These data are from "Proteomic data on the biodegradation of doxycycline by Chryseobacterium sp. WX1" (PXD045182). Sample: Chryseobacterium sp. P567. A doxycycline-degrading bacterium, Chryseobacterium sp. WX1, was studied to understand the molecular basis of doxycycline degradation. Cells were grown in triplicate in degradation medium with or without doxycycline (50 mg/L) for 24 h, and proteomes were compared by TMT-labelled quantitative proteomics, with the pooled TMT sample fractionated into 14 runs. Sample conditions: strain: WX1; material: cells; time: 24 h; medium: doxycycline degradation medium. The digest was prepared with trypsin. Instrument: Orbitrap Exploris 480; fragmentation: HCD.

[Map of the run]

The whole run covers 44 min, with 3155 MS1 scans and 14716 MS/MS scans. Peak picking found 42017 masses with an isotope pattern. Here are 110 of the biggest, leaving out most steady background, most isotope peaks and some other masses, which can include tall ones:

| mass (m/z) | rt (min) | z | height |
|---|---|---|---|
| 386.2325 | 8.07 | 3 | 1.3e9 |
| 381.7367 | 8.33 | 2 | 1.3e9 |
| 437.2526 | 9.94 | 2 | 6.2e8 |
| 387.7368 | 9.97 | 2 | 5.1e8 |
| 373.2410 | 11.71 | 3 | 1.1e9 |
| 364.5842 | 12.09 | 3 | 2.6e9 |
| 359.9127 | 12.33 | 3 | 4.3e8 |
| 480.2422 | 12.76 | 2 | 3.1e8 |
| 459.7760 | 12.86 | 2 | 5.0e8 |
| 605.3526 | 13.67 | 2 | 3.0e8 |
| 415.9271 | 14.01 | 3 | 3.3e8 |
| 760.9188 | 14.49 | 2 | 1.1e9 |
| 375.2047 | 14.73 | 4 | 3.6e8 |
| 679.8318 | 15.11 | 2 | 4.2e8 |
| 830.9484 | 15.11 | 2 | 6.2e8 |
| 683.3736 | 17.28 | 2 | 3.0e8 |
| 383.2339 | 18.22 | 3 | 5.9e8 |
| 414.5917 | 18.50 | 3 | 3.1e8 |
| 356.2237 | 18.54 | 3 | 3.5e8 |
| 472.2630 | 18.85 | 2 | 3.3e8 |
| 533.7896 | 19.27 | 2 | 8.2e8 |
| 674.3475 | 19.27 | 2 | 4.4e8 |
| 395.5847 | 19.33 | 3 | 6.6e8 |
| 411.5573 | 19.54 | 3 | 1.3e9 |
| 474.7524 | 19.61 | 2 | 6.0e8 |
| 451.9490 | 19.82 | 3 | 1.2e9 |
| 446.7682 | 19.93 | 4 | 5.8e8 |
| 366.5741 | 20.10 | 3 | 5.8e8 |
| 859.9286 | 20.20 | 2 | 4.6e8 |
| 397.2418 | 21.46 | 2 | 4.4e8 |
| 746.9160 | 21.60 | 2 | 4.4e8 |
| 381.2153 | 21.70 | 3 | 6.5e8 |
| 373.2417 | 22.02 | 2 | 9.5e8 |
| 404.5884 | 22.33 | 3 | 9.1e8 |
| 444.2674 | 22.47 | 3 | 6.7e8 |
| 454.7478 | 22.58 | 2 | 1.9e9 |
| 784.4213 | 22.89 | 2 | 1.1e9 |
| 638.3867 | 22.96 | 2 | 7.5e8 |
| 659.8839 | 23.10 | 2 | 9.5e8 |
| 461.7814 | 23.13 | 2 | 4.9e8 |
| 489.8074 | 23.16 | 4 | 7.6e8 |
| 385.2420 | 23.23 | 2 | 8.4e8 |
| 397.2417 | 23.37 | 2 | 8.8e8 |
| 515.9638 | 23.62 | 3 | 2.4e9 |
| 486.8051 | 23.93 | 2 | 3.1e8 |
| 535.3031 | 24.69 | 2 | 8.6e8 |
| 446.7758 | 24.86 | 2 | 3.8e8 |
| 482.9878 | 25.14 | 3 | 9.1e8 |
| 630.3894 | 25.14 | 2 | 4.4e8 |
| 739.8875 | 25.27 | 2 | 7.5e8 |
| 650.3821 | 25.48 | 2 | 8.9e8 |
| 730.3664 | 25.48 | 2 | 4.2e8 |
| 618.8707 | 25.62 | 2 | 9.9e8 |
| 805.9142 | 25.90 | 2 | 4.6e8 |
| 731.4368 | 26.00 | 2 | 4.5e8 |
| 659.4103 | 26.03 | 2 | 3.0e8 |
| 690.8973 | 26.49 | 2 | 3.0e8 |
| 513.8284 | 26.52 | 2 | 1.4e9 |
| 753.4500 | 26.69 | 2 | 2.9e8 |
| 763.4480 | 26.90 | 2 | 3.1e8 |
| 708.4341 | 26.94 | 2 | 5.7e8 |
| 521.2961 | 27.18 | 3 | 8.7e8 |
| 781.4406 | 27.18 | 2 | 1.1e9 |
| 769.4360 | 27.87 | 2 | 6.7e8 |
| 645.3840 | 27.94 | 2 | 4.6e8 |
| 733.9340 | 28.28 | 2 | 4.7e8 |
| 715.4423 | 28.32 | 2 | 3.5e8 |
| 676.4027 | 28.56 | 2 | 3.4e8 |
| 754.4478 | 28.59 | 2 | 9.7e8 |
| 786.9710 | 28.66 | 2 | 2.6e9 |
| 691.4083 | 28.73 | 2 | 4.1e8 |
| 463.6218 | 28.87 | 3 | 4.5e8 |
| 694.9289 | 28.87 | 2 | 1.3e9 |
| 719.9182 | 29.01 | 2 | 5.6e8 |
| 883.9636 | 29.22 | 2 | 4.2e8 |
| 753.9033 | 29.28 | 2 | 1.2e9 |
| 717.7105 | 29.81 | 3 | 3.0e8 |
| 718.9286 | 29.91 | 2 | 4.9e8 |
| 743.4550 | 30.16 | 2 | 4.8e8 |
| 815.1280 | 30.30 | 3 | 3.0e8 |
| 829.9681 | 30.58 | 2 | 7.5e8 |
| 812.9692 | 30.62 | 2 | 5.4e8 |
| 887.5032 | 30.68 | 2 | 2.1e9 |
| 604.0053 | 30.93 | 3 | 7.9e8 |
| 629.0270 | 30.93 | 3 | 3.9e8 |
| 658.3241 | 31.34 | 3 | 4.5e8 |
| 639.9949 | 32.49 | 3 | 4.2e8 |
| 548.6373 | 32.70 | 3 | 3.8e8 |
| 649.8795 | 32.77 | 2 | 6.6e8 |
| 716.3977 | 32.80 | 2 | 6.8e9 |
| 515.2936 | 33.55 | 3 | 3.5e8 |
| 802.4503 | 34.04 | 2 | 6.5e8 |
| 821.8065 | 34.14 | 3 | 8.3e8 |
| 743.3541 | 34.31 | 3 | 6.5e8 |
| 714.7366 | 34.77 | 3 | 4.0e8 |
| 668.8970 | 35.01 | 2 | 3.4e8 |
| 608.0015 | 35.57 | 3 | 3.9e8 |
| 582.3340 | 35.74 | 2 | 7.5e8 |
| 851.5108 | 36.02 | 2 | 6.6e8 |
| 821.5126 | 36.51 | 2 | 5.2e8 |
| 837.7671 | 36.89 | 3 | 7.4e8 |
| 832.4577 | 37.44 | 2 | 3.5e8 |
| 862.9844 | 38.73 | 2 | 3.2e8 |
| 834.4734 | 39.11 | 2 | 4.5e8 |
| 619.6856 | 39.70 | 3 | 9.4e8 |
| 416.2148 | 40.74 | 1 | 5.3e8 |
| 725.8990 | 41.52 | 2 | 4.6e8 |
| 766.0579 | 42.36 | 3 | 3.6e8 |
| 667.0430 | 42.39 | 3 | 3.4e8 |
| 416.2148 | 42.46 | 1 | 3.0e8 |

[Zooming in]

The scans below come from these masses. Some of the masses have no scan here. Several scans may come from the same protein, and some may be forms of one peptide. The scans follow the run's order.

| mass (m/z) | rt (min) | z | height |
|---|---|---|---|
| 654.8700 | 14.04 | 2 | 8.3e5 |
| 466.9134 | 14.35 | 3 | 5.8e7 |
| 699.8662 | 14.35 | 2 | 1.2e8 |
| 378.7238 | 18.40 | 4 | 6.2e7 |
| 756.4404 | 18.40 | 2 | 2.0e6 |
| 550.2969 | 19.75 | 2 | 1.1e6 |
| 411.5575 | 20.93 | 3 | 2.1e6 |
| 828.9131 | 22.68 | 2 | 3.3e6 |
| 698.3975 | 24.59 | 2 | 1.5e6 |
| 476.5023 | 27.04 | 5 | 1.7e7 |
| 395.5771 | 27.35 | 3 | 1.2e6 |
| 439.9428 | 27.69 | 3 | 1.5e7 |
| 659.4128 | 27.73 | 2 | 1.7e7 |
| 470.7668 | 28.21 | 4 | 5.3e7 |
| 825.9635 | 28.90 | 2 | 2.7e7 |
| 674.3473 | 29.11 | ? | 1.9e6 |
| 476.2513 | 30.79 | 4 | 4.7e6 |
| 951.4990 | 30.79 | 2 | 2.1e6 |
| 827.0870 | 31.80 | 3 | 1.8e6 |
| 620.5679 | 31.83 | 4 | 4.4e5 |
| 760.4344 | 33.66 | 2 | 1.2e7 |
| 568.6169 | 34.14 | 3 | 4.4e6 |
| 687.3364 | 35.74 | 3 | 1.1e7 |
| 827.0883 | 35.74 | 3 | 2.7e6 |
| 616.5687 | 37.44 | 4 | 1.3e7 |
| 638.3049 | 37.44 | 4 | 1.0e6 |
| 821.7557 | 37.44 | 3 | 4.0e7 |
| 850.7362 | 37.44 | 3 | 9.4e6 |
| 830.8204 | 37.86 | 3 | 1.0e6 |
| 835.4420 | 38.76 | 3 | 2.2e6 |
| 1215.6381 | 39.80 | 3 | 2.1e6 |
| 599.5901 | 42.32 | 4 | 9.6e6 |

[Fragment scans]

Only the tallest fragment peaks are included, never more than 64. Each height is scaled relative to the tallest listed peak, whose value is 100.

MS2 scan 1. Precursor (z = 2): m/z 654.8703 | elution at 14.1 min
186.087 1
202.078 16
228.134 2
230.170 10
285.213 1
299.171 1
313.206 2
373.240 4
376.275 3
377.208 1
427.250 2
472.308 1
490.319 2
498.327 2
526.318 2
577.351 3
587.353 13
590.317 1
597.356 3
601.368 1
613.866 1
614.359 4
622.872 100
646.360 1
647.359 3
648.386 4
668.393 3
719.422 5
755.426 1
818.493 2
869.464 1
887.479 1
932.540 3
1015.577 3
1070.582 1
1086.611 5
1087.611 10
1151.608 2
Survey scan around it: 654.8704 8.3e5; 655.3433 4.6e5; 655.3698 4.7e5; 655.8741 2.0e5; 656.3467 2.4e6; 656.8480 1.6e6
Assignment: [TMT6plex]-M[Oxidation]NVAASNK[TMT6plex]
Estimated confidence: good, 90%
Lower-ranked matches: none found
Source protein: a variant or close relative of DNA polymerase III subunit delta (EU348_03490, A0A411DIU5, Chryseobacterium indologenes)
Peak annotations: y(1) (376.28) | y(2) (490.32) | y(3) (577.35) | y(4) (648.39) | y(5) (719.42) | y(6) (818.49) | y(7) (932.54) | b(1) (377.21) | b(3) (590.32) | y(2)-H2O (472.31) | b(2)-CH4SO (427.25) | b(3)-CH4SO (526.32) | b(4)-CH4SO (597.36) | b(5)-CH4SO (668.39) | b(6)-CH4SO (755.43) | b(7)-CH4SO (869.46) | precursor-CH4SO²⁺ (622.87) | precursor-NH3²⁺ (646.36) | intact tag (230.17)

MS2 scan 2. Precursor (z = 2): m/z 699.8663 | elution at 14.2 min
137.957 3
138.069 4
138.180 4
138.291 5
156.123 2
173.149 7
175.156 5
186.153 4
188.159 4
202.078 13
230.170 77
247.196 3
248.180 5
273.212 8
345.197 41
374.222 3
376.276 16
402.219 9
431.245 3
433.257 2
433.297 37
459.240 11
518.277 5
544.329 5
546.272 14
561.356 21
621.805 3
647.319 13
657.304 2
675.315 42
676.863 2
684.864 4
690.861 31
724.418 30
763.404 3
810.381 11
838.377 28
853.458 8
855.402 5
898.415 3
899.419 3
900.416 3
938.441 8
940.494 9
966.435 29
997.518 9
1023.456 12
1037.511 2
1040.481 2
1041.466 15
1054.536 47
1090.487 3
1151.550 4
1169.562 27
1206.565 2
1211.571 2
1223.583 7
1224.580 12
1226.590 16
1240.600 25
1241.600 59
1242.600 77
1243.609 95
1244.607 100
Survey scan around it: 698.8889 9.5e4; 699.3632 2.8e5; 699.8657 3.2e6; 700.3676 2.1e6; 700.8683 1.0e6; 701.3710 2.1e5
Assignment: [TMT6plex]-DGGSEYQGK[TMT6plex]
Estimated confidence: firm, 99%
Lower-ranked matches: none found
Source protein: Enolase (eno, A0AAD0YXQ1, Chryseobacterium indologenes)
Peak annotations: y(1) (376.28) | y(2) (433.30) | y(3) (561.36) | y(4) (724.42) | y(5) (853.46) | y(6) (940.49) | y(7) (997.52) | y(8) (1054.54) | b(1) (345.20) | b(2) (402.22) | b(3) (459.24) | b(4) (546.27) | b(5) (675.32) | b(6) (838.38) | b(7) (966.44) | b(8) (1023.46) | y(3)-NH3 (544.33) | y(8)-NH3 (1037.51) | b(5)-H2O (657.30) | a(2) (374.22) | a(3) (431.25) | a(4) (518.28) | a(5) (647.32) | a(6) (810.38) | a(7) (938.44) | precursor-H2O²⁺ (690.86) | intact tag (230.17)

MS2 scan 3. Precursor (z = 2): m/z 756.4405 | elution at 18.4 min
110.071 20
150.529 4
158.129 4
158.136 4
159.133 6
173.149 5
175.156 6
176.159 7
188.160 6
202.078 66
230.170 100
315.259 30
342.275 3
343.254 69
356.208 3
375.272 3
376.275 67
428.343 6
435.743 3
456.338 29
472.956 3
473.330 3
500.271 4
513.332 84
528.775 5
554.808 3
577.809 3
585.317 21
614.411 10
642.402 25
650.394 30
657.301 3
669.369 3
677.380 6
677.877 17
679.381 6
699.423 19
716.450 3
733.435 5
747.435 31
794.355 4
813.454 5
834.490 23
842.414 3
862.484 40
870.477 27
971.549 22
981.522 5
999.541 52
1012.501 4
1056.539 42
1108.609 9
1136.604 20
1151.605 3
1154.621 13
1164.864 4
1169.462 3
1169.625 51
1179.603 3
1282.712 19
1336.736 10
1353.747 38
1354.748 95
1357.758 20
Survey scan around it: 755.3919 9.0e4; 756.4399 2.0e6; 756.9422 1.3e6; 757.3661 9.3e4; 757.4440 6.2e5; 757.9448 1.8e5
Assignment: [TMT6plex]-IIGEGYHHK[TMT6plex]
Estimated confidence: firm, 99%
Lower-ranked matches: none found
Source protein: Riboflavin biosynthesis protein RibD (ribD, A0A411DPK2, Chryseobacterium indologenes)
Peak annotations: y(1) (376.28) | y(2) (513.33) | y(3) (650.39) | y(4) (813.45) | y(5) (870.48) | y(5)²⁺ (435.74) | y(7) (1056.54) | y(7)²⁺ (528.78) | y(8) (1169.63) | y(8)²⁺ (585.32) | b(1) (343.25) | b(2) (456.34) | b(4) (642.40) | b(5) (699.42) | b(6) (862.48) | b(7) (999.54) | b(8) (1136.60) | y(8)-H2O (1151.61) | a(1) (315.26) | a(2) (428.34) | a(4) (614.41) | a(6) (834.49) | a(7) (971.55) | a(8) (1108.61) | precursor-H2O²⁺ (747.44) | imm(H) (110.07) | intact tag (230.17)

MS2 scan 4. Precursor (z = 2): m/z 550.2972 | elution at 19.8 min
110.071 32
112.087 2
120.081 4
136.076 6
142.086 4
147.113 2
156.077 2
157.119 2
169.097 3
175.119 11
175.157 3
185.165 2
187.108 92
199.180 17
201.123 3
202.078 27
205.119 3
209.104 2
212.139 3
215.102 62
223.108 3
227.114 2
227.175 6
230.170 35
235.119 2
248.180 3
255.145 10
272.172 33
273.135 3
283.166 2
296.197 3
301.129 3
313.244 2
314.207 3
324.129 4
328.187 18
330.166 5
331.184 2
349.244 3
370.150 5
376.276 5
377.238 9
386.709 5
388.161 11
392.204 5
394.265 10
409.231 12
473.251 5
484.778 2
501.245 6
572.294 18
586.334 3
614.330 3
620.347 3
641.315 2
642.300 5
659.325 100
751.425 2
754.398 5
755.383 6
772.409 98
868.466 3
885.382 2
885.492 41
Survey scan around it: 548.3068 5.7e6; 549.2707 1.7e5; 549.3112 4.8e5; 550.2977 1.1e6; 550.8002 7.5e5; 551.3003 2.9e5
Assignment: DVILSYHPR
Estimated confidence: firm, 99%
Lower-ranked matches: none found
Source protein: Tyrosine recombinase XerC (xerD, A0A411DP27, Chryseobacterium indologenes)
Peak annotations: y(1) (175.12) | y(2) (272.17) | y(3) (409.23) | y(4) (572.29) | y(5) (659.33) | y(5)²⁺ (330.17) | y(6) (772.41) | y(6)²⁺ (386.71) | y(7) (885.49) | b(2) (215.10) | b(3) (328.19) | y(2)-NH3 (255.15) | y(3)-NH3 (392.20) | y(5)-H2O (641.32) | y(5)-NH3 (642.30) | y(6)-H2O (754.40) | y(6)-NH3 (755.38) | y(7)-NH3 (868.47) | a(2) (187.11) | internal-IL-CO (199.18) | internal-LS (201.12) | internal-IL (227.18) | internal-HP (235.12) | internal-YH-CO (273.14) | internal-ILS-H2O (296.20) | internal-YH (301.13) | internal-ILS (314.21) | internal-SYH-H2O (370.15) | internal-SYH (388.16) | internal-LSYH (501.25) | imm(H) (110.07) | imm(R-NH3) (112.09) | imm(Y) (136.08)

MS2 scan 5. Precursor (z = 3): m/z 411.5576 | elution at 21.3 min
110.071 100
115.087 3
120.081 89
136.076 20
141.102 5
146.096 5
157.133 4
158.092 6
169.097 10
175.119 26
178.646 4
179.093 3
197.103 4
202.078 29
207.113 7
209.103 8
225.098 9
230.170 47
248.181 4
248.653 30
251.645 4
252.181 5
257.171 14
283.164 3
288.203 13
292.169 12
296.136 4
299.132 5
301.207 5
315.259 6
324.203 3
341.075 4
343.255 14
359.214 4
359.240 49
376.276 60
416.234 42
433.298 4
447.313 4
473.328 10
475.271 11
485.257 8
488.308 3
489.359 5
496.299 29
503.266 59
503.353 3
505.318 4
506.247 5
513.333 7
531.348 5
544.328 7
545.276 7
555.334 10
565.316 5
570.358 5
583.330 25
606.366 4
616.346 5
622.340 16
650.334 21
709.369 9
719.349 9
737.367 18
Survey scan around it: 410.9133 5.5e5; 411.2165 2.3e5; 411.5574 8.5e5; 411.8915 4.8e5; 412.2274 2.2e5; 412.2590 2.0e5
Assignment: [TMT6plex]-ADSFSHALR
Estimated confidence: firm, 99%
Lower-ranked matches: none found
Source protein: Enolase (eno, A0AAD0YXQ1, Chryseobacterium indologenes)
Peak annotations: y(1) (175.12) | y(2) (288.20) | y(3) (359.24) | y(4) (496.30) | y(4)²⁺ (248.65) | y(5) (583.33) | y(5)²⁺ (292.17) | b(1) (301.21) | b(2) (416.23) | b(3) (503.27) | b(4) (650.33) | b(5) (737.37) | y(1)-NH3 (158.09) | y(5)-H2O (565.32) | y(5)-H2O²⁺ (283.16) | b(3)-H2O (485.26) | b(5)-H2O (719.35) | a(3) (475.27) | a(4) (622.34) | a(5) (709.37) | internal-SH-CO (197.10) | internal-HA (209.10) | internal-SH (225.10) | internal-SHA (296.14) | imm(H) (110.07) | imm(F) (120.08) | intact tag (230.17)

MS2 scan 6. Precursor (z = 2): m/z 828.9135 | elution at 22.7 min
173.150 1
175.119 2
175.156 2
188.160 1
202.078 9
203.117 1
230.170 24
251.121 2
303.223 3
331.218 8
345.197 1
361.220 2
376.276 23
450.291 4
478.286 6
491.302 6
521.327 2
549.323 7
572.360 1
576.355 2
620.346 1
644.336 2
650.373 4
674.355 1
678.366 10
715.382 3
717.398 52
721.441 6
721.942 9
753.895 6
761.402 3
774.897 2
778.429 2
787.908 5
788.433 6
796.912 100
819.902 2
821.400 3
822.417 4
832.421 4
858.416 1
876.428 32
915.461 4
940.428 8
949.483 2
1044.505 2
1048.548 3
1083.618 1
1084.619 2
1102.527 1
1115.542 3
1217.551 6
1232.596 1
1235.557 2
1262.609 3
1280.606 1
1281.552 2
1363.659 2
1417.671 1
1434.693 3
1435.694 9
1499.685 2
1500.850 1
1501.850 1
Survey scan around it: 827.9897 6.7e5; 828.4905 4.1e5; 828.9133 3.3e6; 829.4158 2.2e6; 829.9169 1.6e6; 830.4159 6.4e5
Assignment: [TMT6plex]-TFAEM[Oxidation]DPEDK[TMT6plex]
Estimated confidence: firm, 99%
Lower-ranked matches: none found
Source protein: dITP/XTP pyrophosphatase (rdgB, A0AAD0YY68, Chryseobacterium indologenes)
Peak annotations: y(1) (376.28) | y(2) (491.30) | y(3) (620.35) | y(4) (717.40) | y(5) (832.42) | b(1) (331.22) | b(2) (478.29) | b(3) (549.32) | b(4) (678.37) | b(6) (940.43) | b(9) (1281.55) | y(6)-CH4SO (915.46) | y(7)-CH4SO (1044.51) | y(8)-CH4SO (1115.54) | y(9)-CH4SO (1262.61) | b(5)-CH4SO (761.40) | b(6)-CH4SO (876.43) | b(8)-CH4SO (1102.53) | b(9)-CH4SO (1217.55) | a(1) (303.22) | a(2) (450.29) | a(3) (521.33) | a(4) (650.37) | precursor-CH4SO²⁺ (796.91) | precursor-H2O²⁺ (819.90) | intact tag (230.17)

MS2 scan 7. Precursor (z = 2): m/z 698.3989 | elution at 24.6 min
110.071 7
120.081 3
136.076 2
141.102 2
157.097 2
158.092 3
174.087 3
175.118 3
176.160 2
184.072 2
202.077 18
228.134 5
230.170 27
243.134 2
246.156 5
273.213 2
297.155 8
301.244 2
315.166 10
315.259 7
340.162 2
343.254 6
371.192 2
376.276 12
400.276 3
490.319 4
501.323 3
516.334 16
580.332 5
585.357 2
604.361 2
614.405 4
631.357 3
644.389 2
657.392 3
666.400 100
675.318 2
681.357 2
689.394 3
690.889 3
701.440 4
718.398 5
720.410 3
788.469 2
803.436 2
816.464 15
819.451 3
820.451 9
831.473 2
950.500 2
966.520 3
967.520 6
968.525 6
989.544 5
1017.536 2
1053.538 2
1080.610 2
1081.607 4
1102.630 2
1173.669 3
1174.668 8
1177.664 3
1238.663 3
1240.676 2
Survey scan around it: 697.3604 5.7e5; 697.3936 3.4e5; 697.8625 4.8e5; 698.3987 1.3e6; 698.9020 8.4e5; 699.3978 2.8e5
Assignment: [TMT6plex]-IGTLSN[Deamidated]GM[Oxidation]K[TMT6plex]
Estimated confidence: firm, 99%
Lower-ranked matches: none found
Source protein: Peptidase M16 (AOB46_20265, A0A0N0IU63, Chryseobacterium indologenes)
Peak annotations: y(1) (376.28) | y(3) (580.33) | y(8) (1053.54) | b(1) (343.25) | b(2) (400.28) | b(3) (501.32) | b(4) (614.41) | b(5) (701.44) | b(6) (816.46) | y(3)-CH4SO (516.33) | y(4)-CH4SO (631.36) | y(5)-CH4SO (718.40) | y(6)-CH4SO (831.47) | y(8)-CH4SO (989.54) | a(1) (315.26) | a(6) (788.47) | precursor-CH4SO²⁺ (666.40) | precursor-H2O²⁺ (689.39) | intact tag (230.17)

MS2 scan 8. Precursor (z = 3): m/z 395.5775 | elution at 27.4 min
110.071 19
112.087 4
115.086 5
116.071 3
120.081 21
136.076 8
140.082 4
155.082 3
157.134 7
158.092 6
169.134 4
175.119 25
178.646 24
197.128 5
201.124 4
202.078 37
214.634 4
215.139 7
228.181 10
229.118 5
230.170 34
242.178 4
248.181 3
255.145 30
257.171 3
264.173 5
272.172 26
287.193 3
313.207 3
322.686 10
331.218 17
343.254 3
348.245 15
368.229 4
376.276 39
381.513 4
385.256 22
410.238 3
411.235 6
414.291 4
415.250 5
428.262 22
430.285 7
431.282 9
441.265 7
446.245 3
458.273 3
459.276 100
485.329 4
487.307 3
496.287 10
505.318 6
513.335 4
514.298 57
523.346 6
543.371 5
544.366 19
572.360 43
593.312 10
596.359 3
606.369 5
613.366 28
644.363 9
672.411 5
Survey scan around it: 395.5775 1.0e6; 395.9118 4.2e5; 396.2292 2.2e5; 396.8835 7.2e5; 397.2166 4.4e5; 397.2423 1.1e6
Assignment: [TMT6plex]-TQIVEIPR
Estimated confidence: firm, 99%
Lower-ranked matches: none found
Source protein: DNA polymerase III subunit delta (EU348_03490, A0A411DIU5, Chryseobacterium indologenes)
Peak annotations: y(1) (175.12) | y(2) (272.17) | y(3) (385.26) | y(4) (514.30) | y(5) (613.37) | b(1) (331.22) | b(2) (459.28) | b(3) (572.36) | y(1)-NH3 (158.09) | y(2)-NH3 (255.15) | y(3)-NH3 (368.23) | y(4)-H2O (496.29) | b(2)-H2O (441.27) | a(2) (431.28) | a(3) (544.37) | internal-VE-CO (201.12) | internal-VE (229.12) | imm(R-NH3) (112.09) | intact tag (230.17)

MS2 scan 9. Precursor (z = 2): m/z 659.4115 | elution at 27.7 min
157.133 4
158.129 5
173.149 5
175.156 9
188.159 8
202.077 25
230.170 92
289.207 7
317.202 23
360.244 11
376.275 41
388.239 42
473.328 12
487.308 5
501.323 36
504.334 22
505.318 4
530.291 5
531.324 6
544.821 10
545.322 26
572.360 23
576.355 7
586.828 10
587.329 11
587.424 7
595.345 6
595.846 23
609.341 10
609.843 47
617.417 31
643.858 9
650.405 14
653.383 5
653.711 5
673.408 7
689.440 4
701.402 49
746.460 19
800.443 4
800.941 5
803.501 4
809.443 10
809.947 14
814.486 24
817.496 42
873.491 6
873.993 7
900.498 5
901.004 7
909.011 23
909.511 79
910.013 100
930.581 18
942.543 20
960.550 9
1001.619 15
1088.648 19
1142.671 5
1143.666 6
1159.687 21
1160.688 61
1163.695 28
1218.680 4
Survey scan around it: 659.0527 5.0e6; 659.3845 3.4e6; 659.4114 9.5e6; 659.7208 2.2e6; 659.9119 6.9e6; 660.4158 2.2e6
Assignment: [TMT6plex]-SAIAELQK[TMT6plex]
Estimated confidence: firm, 99%
Lower-ranked matches: none found
Source protein: Peptidase M16 (AOB46_20265, A0A0N0IU63, Chryseobacterium indologenes)
Peak annotations: y(1) (376.28) | y(2) (504.33) | y(3) (617.42) | y(4) (746.46) | y(5) (817.50) | y(6) (930.58) | y(7) (1001.62) | b(1) (317.20) | b(2) (388.24) | b(3) (501.32) | b(4) (572.36) | b(5) (701.40) | b(6) (814.49) | b(7) (942.54) | y(2)-NH3 (487.31) | a(1) (289.21) | a(2) (360.24) | a(3) (473.33) | a(5) (673.41) | precursor-H2O²⁺ (650.41) | intact tag (230.17)

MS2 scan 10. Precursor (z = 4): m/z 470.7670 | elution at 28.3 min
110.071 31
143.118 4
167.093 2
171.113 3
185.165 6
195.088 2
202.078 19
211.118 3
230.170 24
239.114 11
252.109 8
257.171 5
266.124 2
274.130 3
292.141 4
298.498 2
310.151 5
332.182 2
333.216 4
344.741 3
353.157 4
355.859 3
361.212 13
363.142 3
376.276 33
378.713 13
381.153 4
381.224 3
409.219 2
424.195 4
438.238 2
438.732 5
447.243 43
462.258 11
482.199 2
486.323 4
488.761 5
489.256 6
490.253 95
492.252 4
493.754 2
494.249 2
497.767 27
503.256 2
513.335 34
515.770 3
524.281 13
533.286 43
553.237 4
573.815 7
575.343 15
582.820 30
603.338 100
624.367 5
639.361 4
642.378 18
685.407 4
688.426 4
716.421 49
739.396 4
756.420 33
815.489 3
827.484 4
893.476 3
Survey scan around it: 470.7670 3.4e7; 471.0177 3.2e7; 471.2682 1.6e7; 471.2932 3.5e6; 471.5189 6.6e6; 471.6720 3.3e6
Assignment: [TMT6plex]-MELLVATHNEHK[TMT6plex]
Estimated confidence: firm, 99%
Lower-ranked matches: none found
Source protein: dITP/XTP pyrophosphatase (rdgB, A0AAD0YY68, Chryseobacterium indologenes)
Peak annotations: y(1) (376.28) | y(2) (513.34) | y(2)²⁺ (257.17) | y(3) (642.38) | y(4) (756.42) | y(4)²⁺ (378.71) | y(5) (893.48) | y(5)²⁺ (447.24) | y(5)³⁺ (298.50) | y(6)²⁺ (497.77) | y(6)³⁺ (332.18) | y(7)²⁺ (533.29) | y(7)³⁺ (355.86) | y(8)²⁺ (582.82) | y(9)²⁺ (639.36) | b(1) (361.21) | b(2) (490.25) | b(3) (603.34) | b(4) (716.42) | b(5) (815.49) | y(3)-H2O (624.37) | y(4)-NH3 (739.40) | y(5)-H2O²⁺ (438.24) | y(5)-NH3²⁺ (438.73) | y(6)-H2O²⁺ (488.76) | y(6)-NH3²⁺ (489.26) | y(7)-H2O²⁺ (524.28) | y(8)-H2O²⁺ (573.82) | a(1) (333.22) | a(2) (462.26) | a(3) (575.34) | a(4) (688.43) | internal-VA-CO (143.12) | internal-VA (171.11) | internal-TH-CO (211.12) | internal-TH (239.11) | internal-HN (252.11) | internal-ATH-H2O (292.14) | internal-ATH (310.15) | internal-THN (353.16) | internal-HNE-H2O (363.14) | internal-HNE (381.15) | internal-VATH (409.22) | internal-ATHN (424.20) | internal-THNE (482.20) | imm(H) (110.07) | intact tag (230.17)

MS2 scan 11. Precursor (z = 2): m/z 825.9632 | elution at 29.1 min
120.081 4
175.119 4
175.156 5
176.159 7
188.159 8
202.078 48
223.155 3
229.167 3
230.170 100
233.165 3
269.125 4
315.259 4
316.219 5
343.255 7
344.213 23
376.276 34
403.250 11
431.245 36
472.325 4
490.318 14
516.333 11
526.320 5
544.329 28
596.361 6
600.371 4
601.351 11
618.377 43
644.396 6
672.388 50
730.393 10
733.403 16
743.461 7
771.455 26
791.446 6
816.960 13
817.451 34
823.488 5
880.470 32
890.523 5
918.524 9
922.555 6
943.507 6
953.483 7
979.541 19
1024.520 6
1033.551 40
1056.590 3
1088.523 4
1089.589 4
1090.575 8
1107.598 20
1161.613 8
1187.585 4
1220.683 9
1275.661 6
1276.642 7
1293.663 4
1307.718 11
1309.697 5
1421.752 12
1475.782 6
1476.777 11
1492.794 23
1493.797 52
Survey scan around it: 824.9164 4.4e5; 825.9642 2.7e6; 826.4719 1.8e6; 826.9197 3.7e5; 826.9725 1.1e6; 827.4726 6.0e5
Assignment: [TMT6plex]-NSIQVFDQNK[TMT6plex]
Estimated confidence: firm, 99%
Lower-ranked matches: none found
Source protein: Uncharacterized protein (EU348_09130, A0A411DLX2, Chryseobacterium indologenes)
Peak annotations: y(1) (376.28) | y(2) (490.32) | y(3) (618.38) | y(4) (733.40) | y(5) (880.47) | y(6) (979.54) | y(7) (1107.60) | y(8) (1220.68) | y(9) (1307.72) | b(1) (344.21) | b(2) (431.25) | b(3) (544.33) | b(4) (672.39) | b(5) (771.46) | b(6) (918.52) | b(7) (1033.55) | b(8) (1161.61) | b(9) (1275.66) | y(3)-H2O (600.37) | y(3)-NH3 (601.35) | y(7)-H2O (1089.59) | y(7)-NH3 (1090.58) | b(3)-H2O (526.32) | a(1) (316.22) | a(2) (403.25) | a(3) (516.33) | a(4) (644.40) | a(5) (743.46) | precursor-H2O²⁺ (816.96) | precursor-NH3²⁺ (817.45) | imm(F) (120.08) | intact tag (230.17)

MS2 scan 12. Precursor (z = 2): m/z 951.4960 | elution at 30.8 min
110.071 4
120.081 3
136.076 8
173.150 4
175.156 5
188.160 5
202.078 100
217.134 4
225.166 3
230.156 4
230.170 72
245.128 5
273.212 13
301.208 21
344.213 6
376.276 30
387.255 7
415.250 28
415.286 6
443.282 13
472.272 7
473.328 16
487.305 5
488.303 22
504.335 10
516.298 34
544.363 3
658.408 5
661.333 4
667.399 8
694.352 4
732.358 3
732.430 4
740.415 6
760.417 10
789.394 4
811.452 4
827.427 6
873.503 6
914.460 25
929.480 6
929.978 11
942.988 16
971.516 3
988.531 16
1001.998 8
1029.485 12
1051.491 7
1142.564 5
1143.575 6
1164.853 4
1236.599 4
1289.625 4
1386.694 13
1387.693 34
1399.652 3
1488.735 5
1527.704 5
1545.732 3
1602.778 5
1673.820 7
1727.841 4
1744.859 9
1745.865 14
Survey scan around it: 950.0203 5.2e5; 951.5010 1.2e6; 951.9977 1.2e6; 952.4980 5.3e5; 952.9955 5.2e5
Assignment: [TMT6plex]-ANTPFIDSC[Carbamidomethyl]YQK[TMT6plex]
Estimated confidence: firm, 99%
Lower-ranked matches: none found
Source protein: 2,3-bisphosphoglycerate-independent phosphoglycerate mutase (gpmI, A0A411DTC7, Chryseobacterium indologenes)
Peak annotations: y(1) (376.28) | y(2) (504.34) | y(3) (667.40) | y(4) (827.43) | y(5) (914.46) | y(6) (1029.49) | y(7) (1142.56) | y(9) (1386.69) | b(1) (301.21) | b(2) (415.25) | b(3) (516.30) | b(5) (760.42) | b(6) (873.50) | b(7) (988.53) | y(2)-NH3 (487.31) | a(1) (273.21) | a(2) (387.26) | a(3) (488.30) | precursor-NH3²⁺ (942.99) | internal-PF-CO (217.13) | internal-PF (245.13) | imm(F) (120.08) | imm(Y) (136.08) | intact tag (230.17) | y(7) iso1 (1143.58)

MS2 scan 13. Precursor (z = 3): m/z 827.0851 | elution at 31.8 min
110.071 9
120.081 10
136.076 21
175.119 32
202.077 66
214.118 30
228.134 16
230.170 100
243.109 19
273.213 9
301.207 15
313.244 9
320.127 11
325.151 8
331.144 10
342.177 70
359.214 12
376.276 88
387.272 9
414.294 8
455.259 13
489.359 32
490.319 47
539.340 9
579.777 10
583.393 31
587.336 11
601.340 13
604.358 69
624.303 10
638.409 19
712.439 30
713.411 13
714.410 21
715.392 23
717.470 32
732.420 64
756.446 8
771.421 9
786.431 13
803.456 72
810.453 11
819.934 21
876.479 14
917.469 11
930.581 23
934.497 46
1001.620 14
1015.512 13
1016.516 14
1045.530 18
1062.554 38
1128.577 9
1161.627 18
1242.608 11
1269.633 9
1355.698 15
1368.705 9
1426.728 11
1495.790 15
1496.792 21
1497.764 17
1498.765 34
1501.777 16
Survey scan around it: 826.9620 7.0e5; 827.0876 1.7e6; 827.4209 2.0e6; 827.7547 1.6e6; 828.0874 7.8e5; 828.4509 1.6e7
Assignment: VNQIGSLSETM[Oxidation]AAVQMAQNNK[TMT6plex]
Estimated confidence: firm, 99%
Lower-ranked matches: none found
Source protein: Enolase (eno, A0AAD0YXQ1, Chryseobacterium indologenes)
Peak annotations: y(1) (376.28) | y(2) (490.32) | y(3) (604.36) | y(4) (732.42) | y(5) (803.46) | y(6) (934.50) | y(7) (1062.55) | y(8) (1161.63) | b(2) (214.12) | b(3) (342.18) | b(4) (455.26) | y(3)-NH3 (587.34) | y(4)-H2O (714.41) | y(4)-NH3 (715.39) | y(5)-NH3 (786.43) | y(6)-NH3 (917.47) | y(7)-NH3 (1045.53) | b(3)-NH3 (325.15) | internal-VQ (228.13) | internal-NQ (243.11) | internal-TM[Oxidation]A (320.13) | internal-QMA (331.14) | intact tag (230.17)

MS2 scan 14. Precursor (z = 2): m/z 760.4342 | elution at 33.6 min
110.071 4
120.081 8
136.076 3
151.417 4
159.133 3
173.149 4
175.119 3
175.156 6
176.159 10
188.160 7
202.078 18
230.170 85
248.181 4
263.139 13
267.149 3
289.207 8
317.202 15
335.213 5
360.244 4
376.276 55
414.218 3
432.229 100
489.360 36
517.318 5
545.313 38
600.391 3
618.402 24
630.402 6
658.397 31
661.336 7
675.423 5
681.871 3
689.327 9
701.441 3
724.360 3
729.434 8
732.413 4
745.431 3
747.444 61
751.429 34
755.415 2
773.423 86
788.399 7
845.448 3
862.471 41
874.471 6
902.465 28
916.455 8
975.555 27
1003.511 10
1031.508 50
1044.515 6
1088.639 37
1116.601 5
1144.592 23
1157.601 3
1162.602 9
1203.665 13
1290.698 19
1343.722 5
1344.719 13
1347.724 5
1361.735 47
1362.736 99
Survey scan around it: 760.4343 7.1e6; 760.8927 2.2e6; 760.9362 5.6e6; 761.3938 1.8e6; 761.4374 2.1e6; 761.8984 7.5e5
Assignment: [TMT6plex]-SDLLDEELK[TMT6plex]
Estimated confidence: firm, 99%
Lower-ranked matches: none found
Source protein: a variant or close relative of GTPase Obg (obgE, A0A1Z3VX98, Chryseobacterium indologenes)
Peak annotations: y(1) (376.28) | y(2) (489.36) | y(3) (618.40) | y(4) (747.44) | y(5) (862.47) | y(6) (975.56) | y(7) (1088.64) | y(8) (1203.67) | b(1) (317.20) | b(2) (432.23) | b(3) (545.31) | b(4) (658.40) | b(5) (773.42) | b(6) (902.47) | b(7) (1031.51) | b(8) (1144.59) | y(3)-H2O (600.39) | y(4)-H2O (729.43) | y(5)-NH3 (845.45) | b(2)-H2O (414.22) | b(5)-H2O (755.42) | a(1) (289.21) | a(3) (517.32) | a(4) (630.40) | a(5) (745.43) | a(6) (874.47) | a(7) (1003.51) | a(8) (1116.60) | precursor-H2O²⁺ (751.43) | intact tag (230.17)

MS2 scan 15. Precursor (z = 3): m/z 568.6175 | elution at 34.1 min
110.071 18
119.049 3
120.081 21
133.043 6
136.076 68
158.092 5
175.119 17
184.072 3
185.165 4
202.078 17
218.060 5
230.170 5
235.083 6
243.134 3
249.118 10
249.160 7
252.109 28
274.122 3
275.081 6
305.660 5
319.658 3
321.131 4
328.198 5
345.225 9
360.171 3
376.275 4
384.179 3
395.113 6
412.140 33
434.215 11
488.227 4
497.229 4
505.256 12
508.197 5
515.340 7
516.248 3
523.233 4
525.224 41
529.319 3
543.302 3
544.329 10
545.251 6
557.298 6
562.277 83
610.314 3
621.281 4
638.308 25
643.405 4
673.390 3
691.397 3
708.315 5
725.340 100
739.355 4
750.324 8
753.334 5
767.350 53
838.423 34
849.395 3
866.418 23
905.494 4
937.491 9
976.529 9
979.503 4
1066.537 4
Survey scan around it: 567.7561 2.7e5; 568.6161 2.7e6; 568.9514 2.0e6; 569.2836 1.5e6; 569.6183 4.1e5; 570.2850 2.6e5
Assignment: NHC[Carbamidomethyl]IIEVLYGC[Carbamidomethyl]GLR
Estimated confidence: firm, 99%
Lower-ranked matches: none found
Source protein: a variant or close relative of Tyrosine recombinase XerC (xerD, A0A411DP27, Chryseobacterium indologenes)
Peak annotations: y(1) (175.12) | y(3) (345.23) | y(4) (505.26) | y(5) (562.28) | y(6) (725.34) | y(7) (838.42) | y(8) (937.49) | y(9) (1066.54) | b(2) (252.11) | b(3) (412.14) | b(4) (525.22) | b(5) (638.31) | b(5)²⁺ (319.66) | b(6) (767.35) | b(6)²⁺ (384.18) | b(7) (866.42) | b(8) (979.50) | y(1)-NH3 (158.09) | y(3)-NH3 (328.20) | y(4)-NH3 (488.23) | y(5)-NH3 (545.25) | y(6)-NH3 (708.32) | b(2)-NH3 (235.08) | b(3)-NH3 (395.11) | b(4)-NH3 (508.20) | b(5)-NH3 (621.28) | b(6)-NH3 (750.32) | b(7)-NH3 (849.40) | a(4) (497.23) | a(5) (610.31) | a(6) (739.36) | internal-GC[Carbamidomethyl] (218.06) | internal-IE (243.13) | internal-C[Carbamidomethyl]I (274.12) | internal-GC[Carbamidomethyl]G (275.08) | internal-C[Carbamidomethyl]IIE (516.25) | imm(H) (110.07) | imm(C(cam)) (133.04) | imm(Y) (136.08)

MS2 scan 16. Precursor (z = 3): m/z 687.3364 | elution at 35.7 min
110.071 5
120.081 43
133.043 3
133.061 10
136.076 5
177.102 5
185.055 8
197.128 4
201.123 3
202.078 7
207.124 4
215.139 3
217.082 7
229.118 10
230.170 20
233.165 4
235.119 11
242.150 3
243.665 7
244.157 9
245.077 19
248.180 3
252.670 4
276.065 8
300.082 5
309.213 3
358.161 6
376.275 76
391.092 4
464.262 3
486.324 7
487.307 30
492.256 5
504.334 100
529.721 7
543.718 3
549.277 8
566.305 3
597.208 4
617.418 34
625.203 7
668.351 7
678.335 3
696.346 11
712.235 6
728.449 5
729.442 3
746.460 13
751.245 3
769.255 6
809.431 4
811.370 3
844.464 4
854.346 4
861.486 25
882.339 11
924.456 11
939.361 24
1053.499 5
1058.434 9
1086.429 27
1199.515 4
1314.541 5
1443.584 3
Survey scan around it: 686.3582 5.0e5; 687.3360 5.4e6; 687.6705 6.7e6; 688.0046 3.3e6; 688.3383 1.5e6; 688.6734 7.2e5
Assignment: DC[Carbamidomethyl]DPHSGLGFIDELQK[TMT6plex]
Estimated confidence: firm, 99%
Lower-ranked matches: none found
Source protein: 2,3-bisphosphoglycerate-independent phosphoglycerate mutase (gpmI, A0A411DTC7, Chryseobacterium indologenes)
Peak annotations: y(1) (376.28) | y(2) (504.33) | y(2)²⁺ (252.67) | y(3) (617.42) | y(3)²⁺ (309.21) | y(4) (746.46) | y(5) (861.49) | b(2) (276.07) | b(3) (391.09) | b(5) (625.20) | b(6) (712.24) | b(7) (769.26) | b(8) (882.34) | b(9) (939.36) | b(10) (1086.43) | b(10)²⁺ (543.72) | b(11) (1199.52) | b(12) (1314.54) | b(13) (1443.58) | y(2)-H2O (486.32) | y(2)-NH3 (487.31) | y(2)-NH3²⁺ (244.16) | y(4)-H2O (728.45) | y(5)-NH3 (844.46) | b(7)-H2O (751.25) | a(5) (597.21) | a(8) (854.35) | a(10) (1058.43) | internal-ID-CO (201.12) | internal-PH-CO (207.12) | internal-DE-CO (217.08) | internal-ID (229.12) | internal-PH (235.12) | internal-LQ (242.15) | internal-DE (245.08) | internal-IDE (358.16) | internal-PHSGL (492.26) | internal-PHSGLG (549.28) | imm(H) (110.07) | imm(F) (120.08) | imm(C(cam)) (133.04) | intact tag (230.17)

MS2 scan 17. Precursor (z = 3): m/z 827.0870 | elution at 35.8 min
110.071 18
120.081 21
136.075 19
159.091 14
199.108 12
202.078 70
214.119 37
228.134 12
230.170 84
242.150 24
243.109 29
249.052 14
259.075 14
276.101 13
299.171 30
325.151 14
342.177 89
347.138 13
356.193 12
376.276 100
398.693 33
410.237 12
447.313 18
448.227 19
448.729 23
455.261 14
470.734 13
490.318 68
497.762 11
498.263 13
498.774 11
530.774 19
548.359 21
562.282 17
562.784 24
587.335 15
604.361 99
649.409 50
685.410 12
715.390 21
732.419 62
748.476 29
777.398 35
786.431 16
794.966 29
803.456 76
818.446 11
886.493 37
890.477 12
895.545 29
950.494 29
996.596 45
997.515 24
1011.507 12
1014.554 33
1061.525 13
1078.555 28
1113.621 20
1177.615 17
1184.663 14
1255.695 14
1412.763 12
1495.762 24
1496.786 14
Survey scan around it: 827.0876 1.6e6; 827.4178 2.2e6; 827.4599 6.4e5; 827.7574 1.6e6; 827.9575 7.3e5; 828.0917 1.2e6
Same precursor as scan 13, but 4 min later. A modification may sit on another residue here, which would move the fragments between the two sites. Shared peaks include that scan's b(2), b(3), b(4), y(1), y(2), y(3), y(4) and y(5).
Assignment: VNQIGSLSETMAAVQM[Oxidation]AQNNK[TMT6plex]
Estimated confidence: firm, 99%
Lower-ranked matches: none found
Source protein: Enolase (eno, A0AAD0YXQ1, Chryseobacterium indologenes)
Peak annotations: y(1) (376.28) | y(2) (490.32) | y(3) (604.36) | y(4) (732.42) | y(5) (803.46) | y(6) (950.49) | y(7) (1078.56) | y(8) (1177.62) | b(2) (214.12) | b(3) (342.18) | b(4) (455.26) | y(3)-NH3 (587.34) | y(4)-NH3 (715.39) | y(5)-NH3 (786.43) | y(6)-CH4SO (886.49) | y(7)-CH4SO (1014.55) | y(7)-NH3 (1061.53) | y(8)-CH4SO (1113.62) | y(9)-CH4SO (1184.66) | y(10)-CH4SO (1255.70) | b(3)-NH3 (325.15) | b(10)-H2O (1011.51) | internal-AAV (242.15) | internal-QIG (299.17) | internal-QM[Oxidation]A (347.14) | internal-NQI (356.19) | intact tag (230.17)

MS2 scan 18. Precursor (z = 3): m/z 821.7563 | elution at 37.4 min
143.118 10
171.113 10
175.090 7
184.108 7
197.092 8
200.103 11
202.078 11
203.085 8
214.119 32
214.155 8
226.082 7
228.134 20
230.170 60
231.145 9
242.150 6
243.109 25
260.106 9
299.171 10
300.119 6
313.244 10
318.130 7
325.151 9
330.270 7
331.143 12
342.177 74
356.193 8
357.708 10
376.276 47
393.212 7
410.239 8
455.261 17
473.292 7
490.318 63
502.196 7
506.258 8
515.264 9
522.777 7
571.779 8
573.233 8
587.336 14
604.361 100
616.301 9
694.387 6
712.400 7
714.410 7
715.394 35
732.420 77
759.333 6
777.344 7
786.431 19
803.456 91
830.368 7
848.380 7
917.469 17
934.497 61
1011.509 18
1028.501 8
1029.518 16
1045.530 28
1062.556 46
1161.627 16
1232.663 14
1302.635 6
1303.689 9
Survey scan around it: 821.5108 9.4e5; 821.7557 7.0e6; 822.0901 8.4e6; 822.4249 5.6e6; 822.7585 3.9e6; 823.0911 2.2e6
Against scan 13, this peptide measures about 15.99 Da lighter. The peaks in common include scan 13's y(1), y(2), y(3), y(4), y(5), y(6), y(7) and y(8).
Assignment: VNQIGSLSETMAAVQMAQNNK[TMT6plex]
Estimated confidence: firm, 99%
Lower-ranked matches: none found
Source protein: Enolase (eno, A0AAD0YXQ1, Chryseobacterium indologenes)
Peak annotations: y(1) (376.28) | y(2) (490.32) | y(3) (604.36) | y(4) (732.42) | y(5) (803.46) | y(6) (934.50) | y(7) (1062.56) | y(8) (1161.63) | y(9) (1232.66) | y(10) (1303.69) | b(2) (214.12) | b(3) (342.18) | b(4) (455.26) | b(7) (712.40) | b(10) (1029.52) | b(13) (1302.64) | y(2)-NH3 (473.29) | y(3)-NH3 (587.34) | y(4)-H2O (714.41) | y(4)-NH3 (715.39) | y(5)-NH3 (786.43) | y(6)-NH3 (917.47) | y(7)-NH3 (1045.53) | b(2)-NH3 (197.09) | b(3)-NH3 (325.15) | b(7)-H2O (694.39) | b(10)-H2O (1011.51) | internal-IG-CO (143.12) | internal-IG (171.11) | internal-MA-CO (175.09) | internal-AQ (200.10) | internal-MA (203.09) | internal-QI-CO (214.16) | internal-VQ (228.13) | internal-QI (242.15) | internal-NQ (243.11) | internal-QM (260.11) | internal-QIG (299.17) | internal-SET-H2O (300.12) | internal-SET (318.13) | internal-QMA (331.14) | internal-NQI (356.19) | intact tag (230.17)

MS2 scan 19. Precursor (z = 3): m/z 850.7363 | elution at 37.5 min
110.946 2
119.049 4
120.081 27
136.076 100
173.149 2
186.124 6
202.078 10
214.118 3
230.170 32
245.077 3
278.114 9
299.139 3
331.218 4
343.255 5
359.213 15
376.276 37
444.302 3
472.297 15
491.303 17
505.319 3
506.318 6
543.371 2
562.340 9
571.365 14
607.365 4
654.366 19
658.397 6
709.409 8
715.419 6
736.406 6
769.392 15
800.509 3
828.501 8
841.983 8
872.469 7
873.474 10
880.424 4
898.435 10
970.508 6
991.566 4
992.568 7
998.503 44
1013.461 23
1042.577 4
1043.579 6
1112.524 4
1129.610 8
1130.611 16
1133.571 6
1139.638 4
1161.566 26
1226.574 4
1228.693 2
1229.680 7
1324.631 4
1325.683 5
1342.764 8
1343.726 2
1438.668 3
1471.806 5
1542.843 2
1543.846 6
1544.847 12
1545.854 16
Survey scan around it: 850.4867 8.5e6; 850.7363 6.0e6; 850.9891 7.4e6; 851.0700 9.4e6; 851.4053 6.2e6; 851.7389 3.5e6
Assignment: [TMT6plex]-LYTEDFYYNVDEDYDK[TMT6plex]
Estimated confidence: firm, 99%
Lower-ranked matches: none found
Source protein: Uncharacterized protein (EU348_09130, A0A411DLX2, Chryseobacterium indologenes)
Peak annotations: y(1) (376.28) | y(2) (491.30) | y(3) (654.37) | y(4) (769.39) | y(5) (898.44) | y(6) (1013.46) | y(7) (1112.52) | y(8) (1226.57) | b(1) (343.26) | b(2) (506.32) | b(3) (607.37) | b(4) (736.41) | b(6) (998.50) | b(7) (1161.57) | b(8) (1324.63) | b(9) (1438.67) | y(5)-H2O (880.42) | a(6) (970.51) | a(7) (1133.57) | internal-NV-CO (186.12) | internal-NV (214.12) | internal-ED (245.08) | internal-YN (278.11) | imm(F) (120.08) | imm(Y) (136.08) | intact tag (230.17)

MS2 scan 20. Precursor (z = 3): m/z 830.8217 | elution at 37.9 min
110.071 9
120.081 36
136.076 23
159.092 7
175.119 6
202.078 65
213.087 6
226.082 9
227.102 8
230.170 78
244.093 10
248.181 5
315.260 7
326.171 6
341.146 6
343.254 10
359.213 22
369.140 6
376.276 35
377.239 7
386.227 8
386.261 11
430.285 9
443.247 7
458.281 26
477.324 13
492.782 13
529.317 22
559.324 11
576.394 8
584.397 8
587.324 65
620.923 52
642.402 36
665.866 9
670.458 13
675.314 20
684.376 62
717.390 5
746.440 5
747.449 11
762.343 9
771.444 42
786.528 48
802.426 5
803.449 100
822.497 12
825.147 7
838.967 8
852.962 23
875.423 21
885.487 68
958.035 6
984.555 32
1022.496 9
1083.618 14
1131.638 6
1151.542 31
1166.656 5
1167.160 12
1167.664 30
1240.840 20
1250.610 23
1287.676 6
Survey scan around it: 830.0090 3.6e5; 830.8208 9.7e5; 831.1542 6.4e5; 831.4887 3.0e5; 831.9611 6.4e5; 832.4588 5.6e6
Assignment: [TMT6plex]-SNEN[Deamidated]SLFEVPK[TMT6plex]PLVTK[TMT6plex]
Estimated confidence: fair, 65%
Lower-ranked matches: [TMT6plex]-SN[Deamidated]ENSLFEVPK[TMT6plex]PLVTK[TMT6plex], speculative, 35%
Source protein: Flavin reductase family protein (EU348_15495, A0A411DQ53, Chryseobacterium indologenes)
Peak annotations for the leading candidate: y(1) (376.28) | y(2) (477.32) | y(3) (576.39) | y(5) (786.53) | y(7) (1240.84) | y(7)²⁺ (620.92) | y(8)²⁺ (670.46) | b(4) (675.31) | b(5) (762.34) | b(6) (875.42) | b(7) (1022.50) | b(8) (1151.54) | b(9) (1250.61) | b(11)²⁺ (852.96) | b(13)²⁺ (958.04) | precursor-NH3³⁺ (825.15) | internal-EVP (326.17) | imm(F) (120.08) | intact tag (230.17)

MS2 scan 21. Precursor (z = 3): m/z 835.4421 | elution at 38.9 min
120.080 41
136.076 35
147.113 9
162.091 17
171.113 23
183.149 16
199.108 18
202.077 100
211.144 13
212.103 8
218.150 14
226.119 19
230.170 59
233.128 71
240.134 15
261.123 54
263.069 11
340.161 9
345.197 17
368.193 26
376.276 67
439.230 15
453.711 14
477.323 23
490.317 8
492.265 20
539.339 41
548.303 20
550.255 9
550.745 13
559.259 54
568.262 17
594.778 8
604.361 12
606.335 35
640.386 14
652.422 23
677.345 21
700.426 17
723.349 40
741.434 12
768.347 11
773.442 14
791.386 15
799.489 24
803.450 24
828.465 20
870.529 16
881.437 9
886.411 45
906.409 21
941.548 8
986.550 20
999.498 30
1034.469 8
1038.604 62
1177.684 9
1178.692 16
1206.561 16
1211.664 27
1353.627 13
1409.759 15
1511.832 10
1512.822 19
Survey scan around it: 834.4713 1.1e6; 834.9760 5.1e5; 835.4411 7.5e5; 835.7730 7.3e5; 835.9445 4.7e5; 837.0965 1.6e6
Assignment: [TMT6plex]-GGGFENDQTAFIPLSTYTK[TMT6plex]
Estimated confidence: firm, 99%
Lower-ranked matches: none found
Source protein: ABC transporter permease (EG352_10470, A0A5R9PML6, Chryseobacterium indologenes)
Peak annotations: y(1) (376.28) | y(2) (477.32) | y(3) (640.39) | y(4) (741.43) | y(5) (828.47) | y(6) (941.55) | y(7) (1038.60) | b(4) (548.30) | b(5) (677.35) | b(6) (791.39) | b(7) (906.41) | b(8) (1034.47) | b(10) (1206.56) | b(11) (1353.63) | imm(F) (120.08) | imm(Y) (136.08) | intact tag (230.17)

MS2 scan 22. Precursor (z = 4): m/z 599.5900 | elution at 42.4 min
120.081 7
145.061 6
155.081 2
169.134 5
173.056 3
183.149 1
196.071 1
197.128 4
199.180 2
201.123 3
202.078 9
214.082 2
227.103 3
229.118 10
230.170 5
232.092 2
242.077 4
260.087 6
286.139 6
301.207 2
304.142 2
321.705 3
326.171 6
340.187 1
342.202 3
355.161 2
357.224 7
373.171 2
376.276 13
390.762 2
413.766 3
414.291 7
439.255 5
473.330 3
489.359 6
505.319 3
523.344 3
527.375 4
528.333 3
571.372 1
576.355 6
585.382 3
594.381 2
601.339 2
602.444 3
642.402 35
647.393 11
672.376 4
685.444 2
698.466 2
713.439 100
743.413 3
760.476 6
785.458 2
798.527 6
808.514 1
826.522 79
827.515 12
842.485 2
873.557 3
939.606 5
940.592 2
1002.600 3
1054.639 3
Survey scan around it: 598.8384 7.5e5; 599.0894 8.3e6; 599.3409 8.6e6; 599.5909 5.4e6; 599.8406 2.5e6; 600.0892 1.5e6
Assignment: [TMT6plex]-IEEALGETAIFPGLEAFK[TMT6plex] picked at isotope +2
Estimated confidence: fair, 80%
Lower-ranked matches: none found
Source protein: Enolase (eno, A0AAD0YXQ1, Chryseobacterium indologenes), if the peptide is right
Peak annotations: y(1) (376.28) | y(2) (523.34) | y(3) (594.38) | b(3) (601.34) | b(4) (672.38) | b(5) (785.46) | b(6) (842.49) | imm(F) (120.08) | intact tag (230.17)

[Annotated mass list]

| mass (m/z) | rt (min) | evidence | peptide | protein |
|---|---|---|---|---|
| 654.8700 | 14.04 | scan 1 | [TMT6plex]-M[Oxidation]NVAASNK[TMT6plex] | a variant or close relative of DNA polymerase III subunit delta (A0A411DIU5) |
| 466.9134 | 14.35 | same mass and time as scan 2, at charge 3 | [TMT6plex]-DGGSEYQGK[TMT6plex] | eno |
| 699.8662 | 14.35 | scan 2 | [TMT6plex]-DGGSEYQGK[TMT6plex] | eno |
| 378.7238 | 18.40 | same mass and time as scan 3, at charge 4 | [TMT6plex]-IIGEGYHHK[TMT6plex] | ribD |
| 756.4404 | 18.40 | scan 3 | [TMT6plex]-IIGEGYHHK[TMT6plex] | ribD |
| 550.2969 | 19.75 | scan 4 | DVILSYHPR | xerD |
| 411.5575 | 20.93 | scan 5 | [TMT6plex]-ADSFSHALR | eno |
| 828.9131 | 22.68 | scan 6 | [TMT6plex]-TFAEM[Oxidation]DPEDK[TMT6plex] | rdgB |
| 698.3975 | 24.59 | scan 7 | [TMT6plex]-IGTLSN[Deamidated]GM[Oxidation]K[TMT6plex] | Peptidase M16 (A0A0N0IU63) |
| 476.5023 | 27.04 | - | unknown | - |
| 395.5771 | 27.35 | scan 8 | [TMT6plex]-TQIVEIPR | DNA polymerase III subunit delta (A0A411DIU5) |
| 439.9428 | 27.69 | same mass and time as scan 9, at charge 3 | [TMT6plex]-SAIAELQK[TMT6plex] | Peptidase M16 (A0A0N0IU63) |
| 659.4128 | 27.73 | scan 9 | [TMT6plex]-SAIAELQK[TMT6plex] | Peptidase M16 (A0A0N0IU63) |
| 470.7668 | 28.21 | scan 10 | [TMT6plex]-MELLVATHNEHK[TMT6plex] | rdgB |
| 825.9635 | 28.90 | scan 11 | [TMT6plex]-NSIQVFDQNK[TMT6plex] | Uncharacterized protein (A0A411DLX2) |
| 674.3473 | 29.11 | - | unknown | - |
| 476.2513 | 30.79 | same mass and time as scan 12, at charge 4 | [TMT6plex]-ANTPFIDSC[Carbamidomethyl]YQK[TMT6plex] | gpmI |
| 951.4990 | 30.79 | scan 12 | [TMT6plex]-ANTPFIDSC[Carbamidomethyl]YQK[TMT6plex] | gpmI |
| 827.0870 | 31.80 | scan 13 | VNQIGSLSETM[Oxidation]AAVQMAQNNK[TMT6plex] | eno |
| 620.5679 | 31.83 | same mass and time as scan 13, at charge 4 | VNQIGSLSETM[Oxidation]AAVQMAQNNK[TMT6plex] | eno |
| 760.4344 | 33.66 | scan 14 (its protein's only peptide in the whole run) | [TMT6plex]-SDLLDEELK[TMT6plex] | a variant or close relative of obgE (rests on one peptide) |
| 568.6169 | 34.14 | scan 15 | NHC[Carbamidomethyl]IIEVLYGC[Carbamidomethyl]GLR | a variant or close relative of xerD |
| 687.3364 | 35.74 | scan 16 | DC[Carbamidomethyl]DPHSGLGFIDELQK[TMT6plex] | gpmI |
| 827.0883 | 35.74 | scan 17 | VNQIGSLSETMAAVQM[Oxidation]AQNNK[TMT6plex] | eno |
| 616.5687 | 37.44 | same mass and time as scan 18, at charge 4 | VNQIGSLSETMAAVQMAQNNK[TMT6plex] | eno |
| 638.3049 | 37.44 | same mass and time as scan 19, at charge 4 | [TMT6plex]-LYTEDFYYNVDEDYDK[TMT6plex] | Uncharacterized protein (A0A411DLX2) |
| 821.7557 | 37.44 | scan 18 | VNQIGSLSETMAAVQMAQNNK[TMT6plex] | eno |
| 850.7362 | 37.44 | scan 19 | [TMT6plex]-LYTEDFYYNVDEDYDK[TMT6plex] | Uncharacterized protein (A0A411DLX2) |
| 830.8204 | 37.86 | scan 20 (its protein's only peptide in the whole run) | [TMT6plex]-SNEN[Deamidated]SLFEVPK[TMT6plex]PLVTK[TMT6plex] (site uncertain) | Flavin reductase family protein (A0A411DQ53) (rests on one peptide) |
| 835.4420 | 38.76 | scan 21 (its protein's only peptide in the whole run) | [TMT6plex]-GGGFENDQTAFIPLSTYTK[TMT6plex] | ABC transporter permease (A0A5R9PML6) (rests on one peptide) |
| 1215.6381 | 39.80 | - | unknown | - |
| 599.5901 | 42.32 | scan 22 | [TMT6plex]-IEEALGETAIFPGLEAFK[TMT6plex] picked at isotope +2 (uncertain) | eno, if the peptide is right |

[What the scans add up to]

- Scans 1 and 8: 2 peptides of DNA polymerase III subunit delta (EU348_03490, A0A411DIU5, Chryseobacterium indologenes) or of its close relatives.
- Scans 2, 5, 13, 17 and 18: 3 peptides of Enolase (eno, A0AAD0YXQ1, Chryseobacterium indologenes). These scans cover residues 53-61, 171-179 and 341-361 of its 430 residues. Scan 22 may belong here too.
- Scans 4 and 15: 2 peptides of Tyrosine recombinase XerC (xerD, A0A411DP27, Chryseobacterium indologenes) or of its close relatives.
- Scans 6 and 10: 2 peptides of dITP/XTP pyrophosphatase (rdgB, A0AAD0YY68, Chryseobacterium indologenes). These scans cover residues 3-14 and 163-172 of its 193 residues.
- Scans 7 and 9: 2 peptides of Peptidase M16 (AOB46_20265, A0A0N0IU63, Chryseobacterium indologenes). These scans cover residues 31-39 and 838-845 of its 947 residues.
- Scans 11 and 19: 2 peptides of Uncharacterized protein (EU348_09130, A0A411DLX2, Chryseobacterium indologenes). These scans cover residues 71-80 and 144-159 of its 189 residues.
- Scans 12 and 16: 2 peptides of 2,3-bisphosphoglycerate-independent phosphoglycerate mutase (gpmI, A0A411DTC7, Chryseobacterium indologenes). These scans cover residues 27-38 and 154-169 of its 513 residues.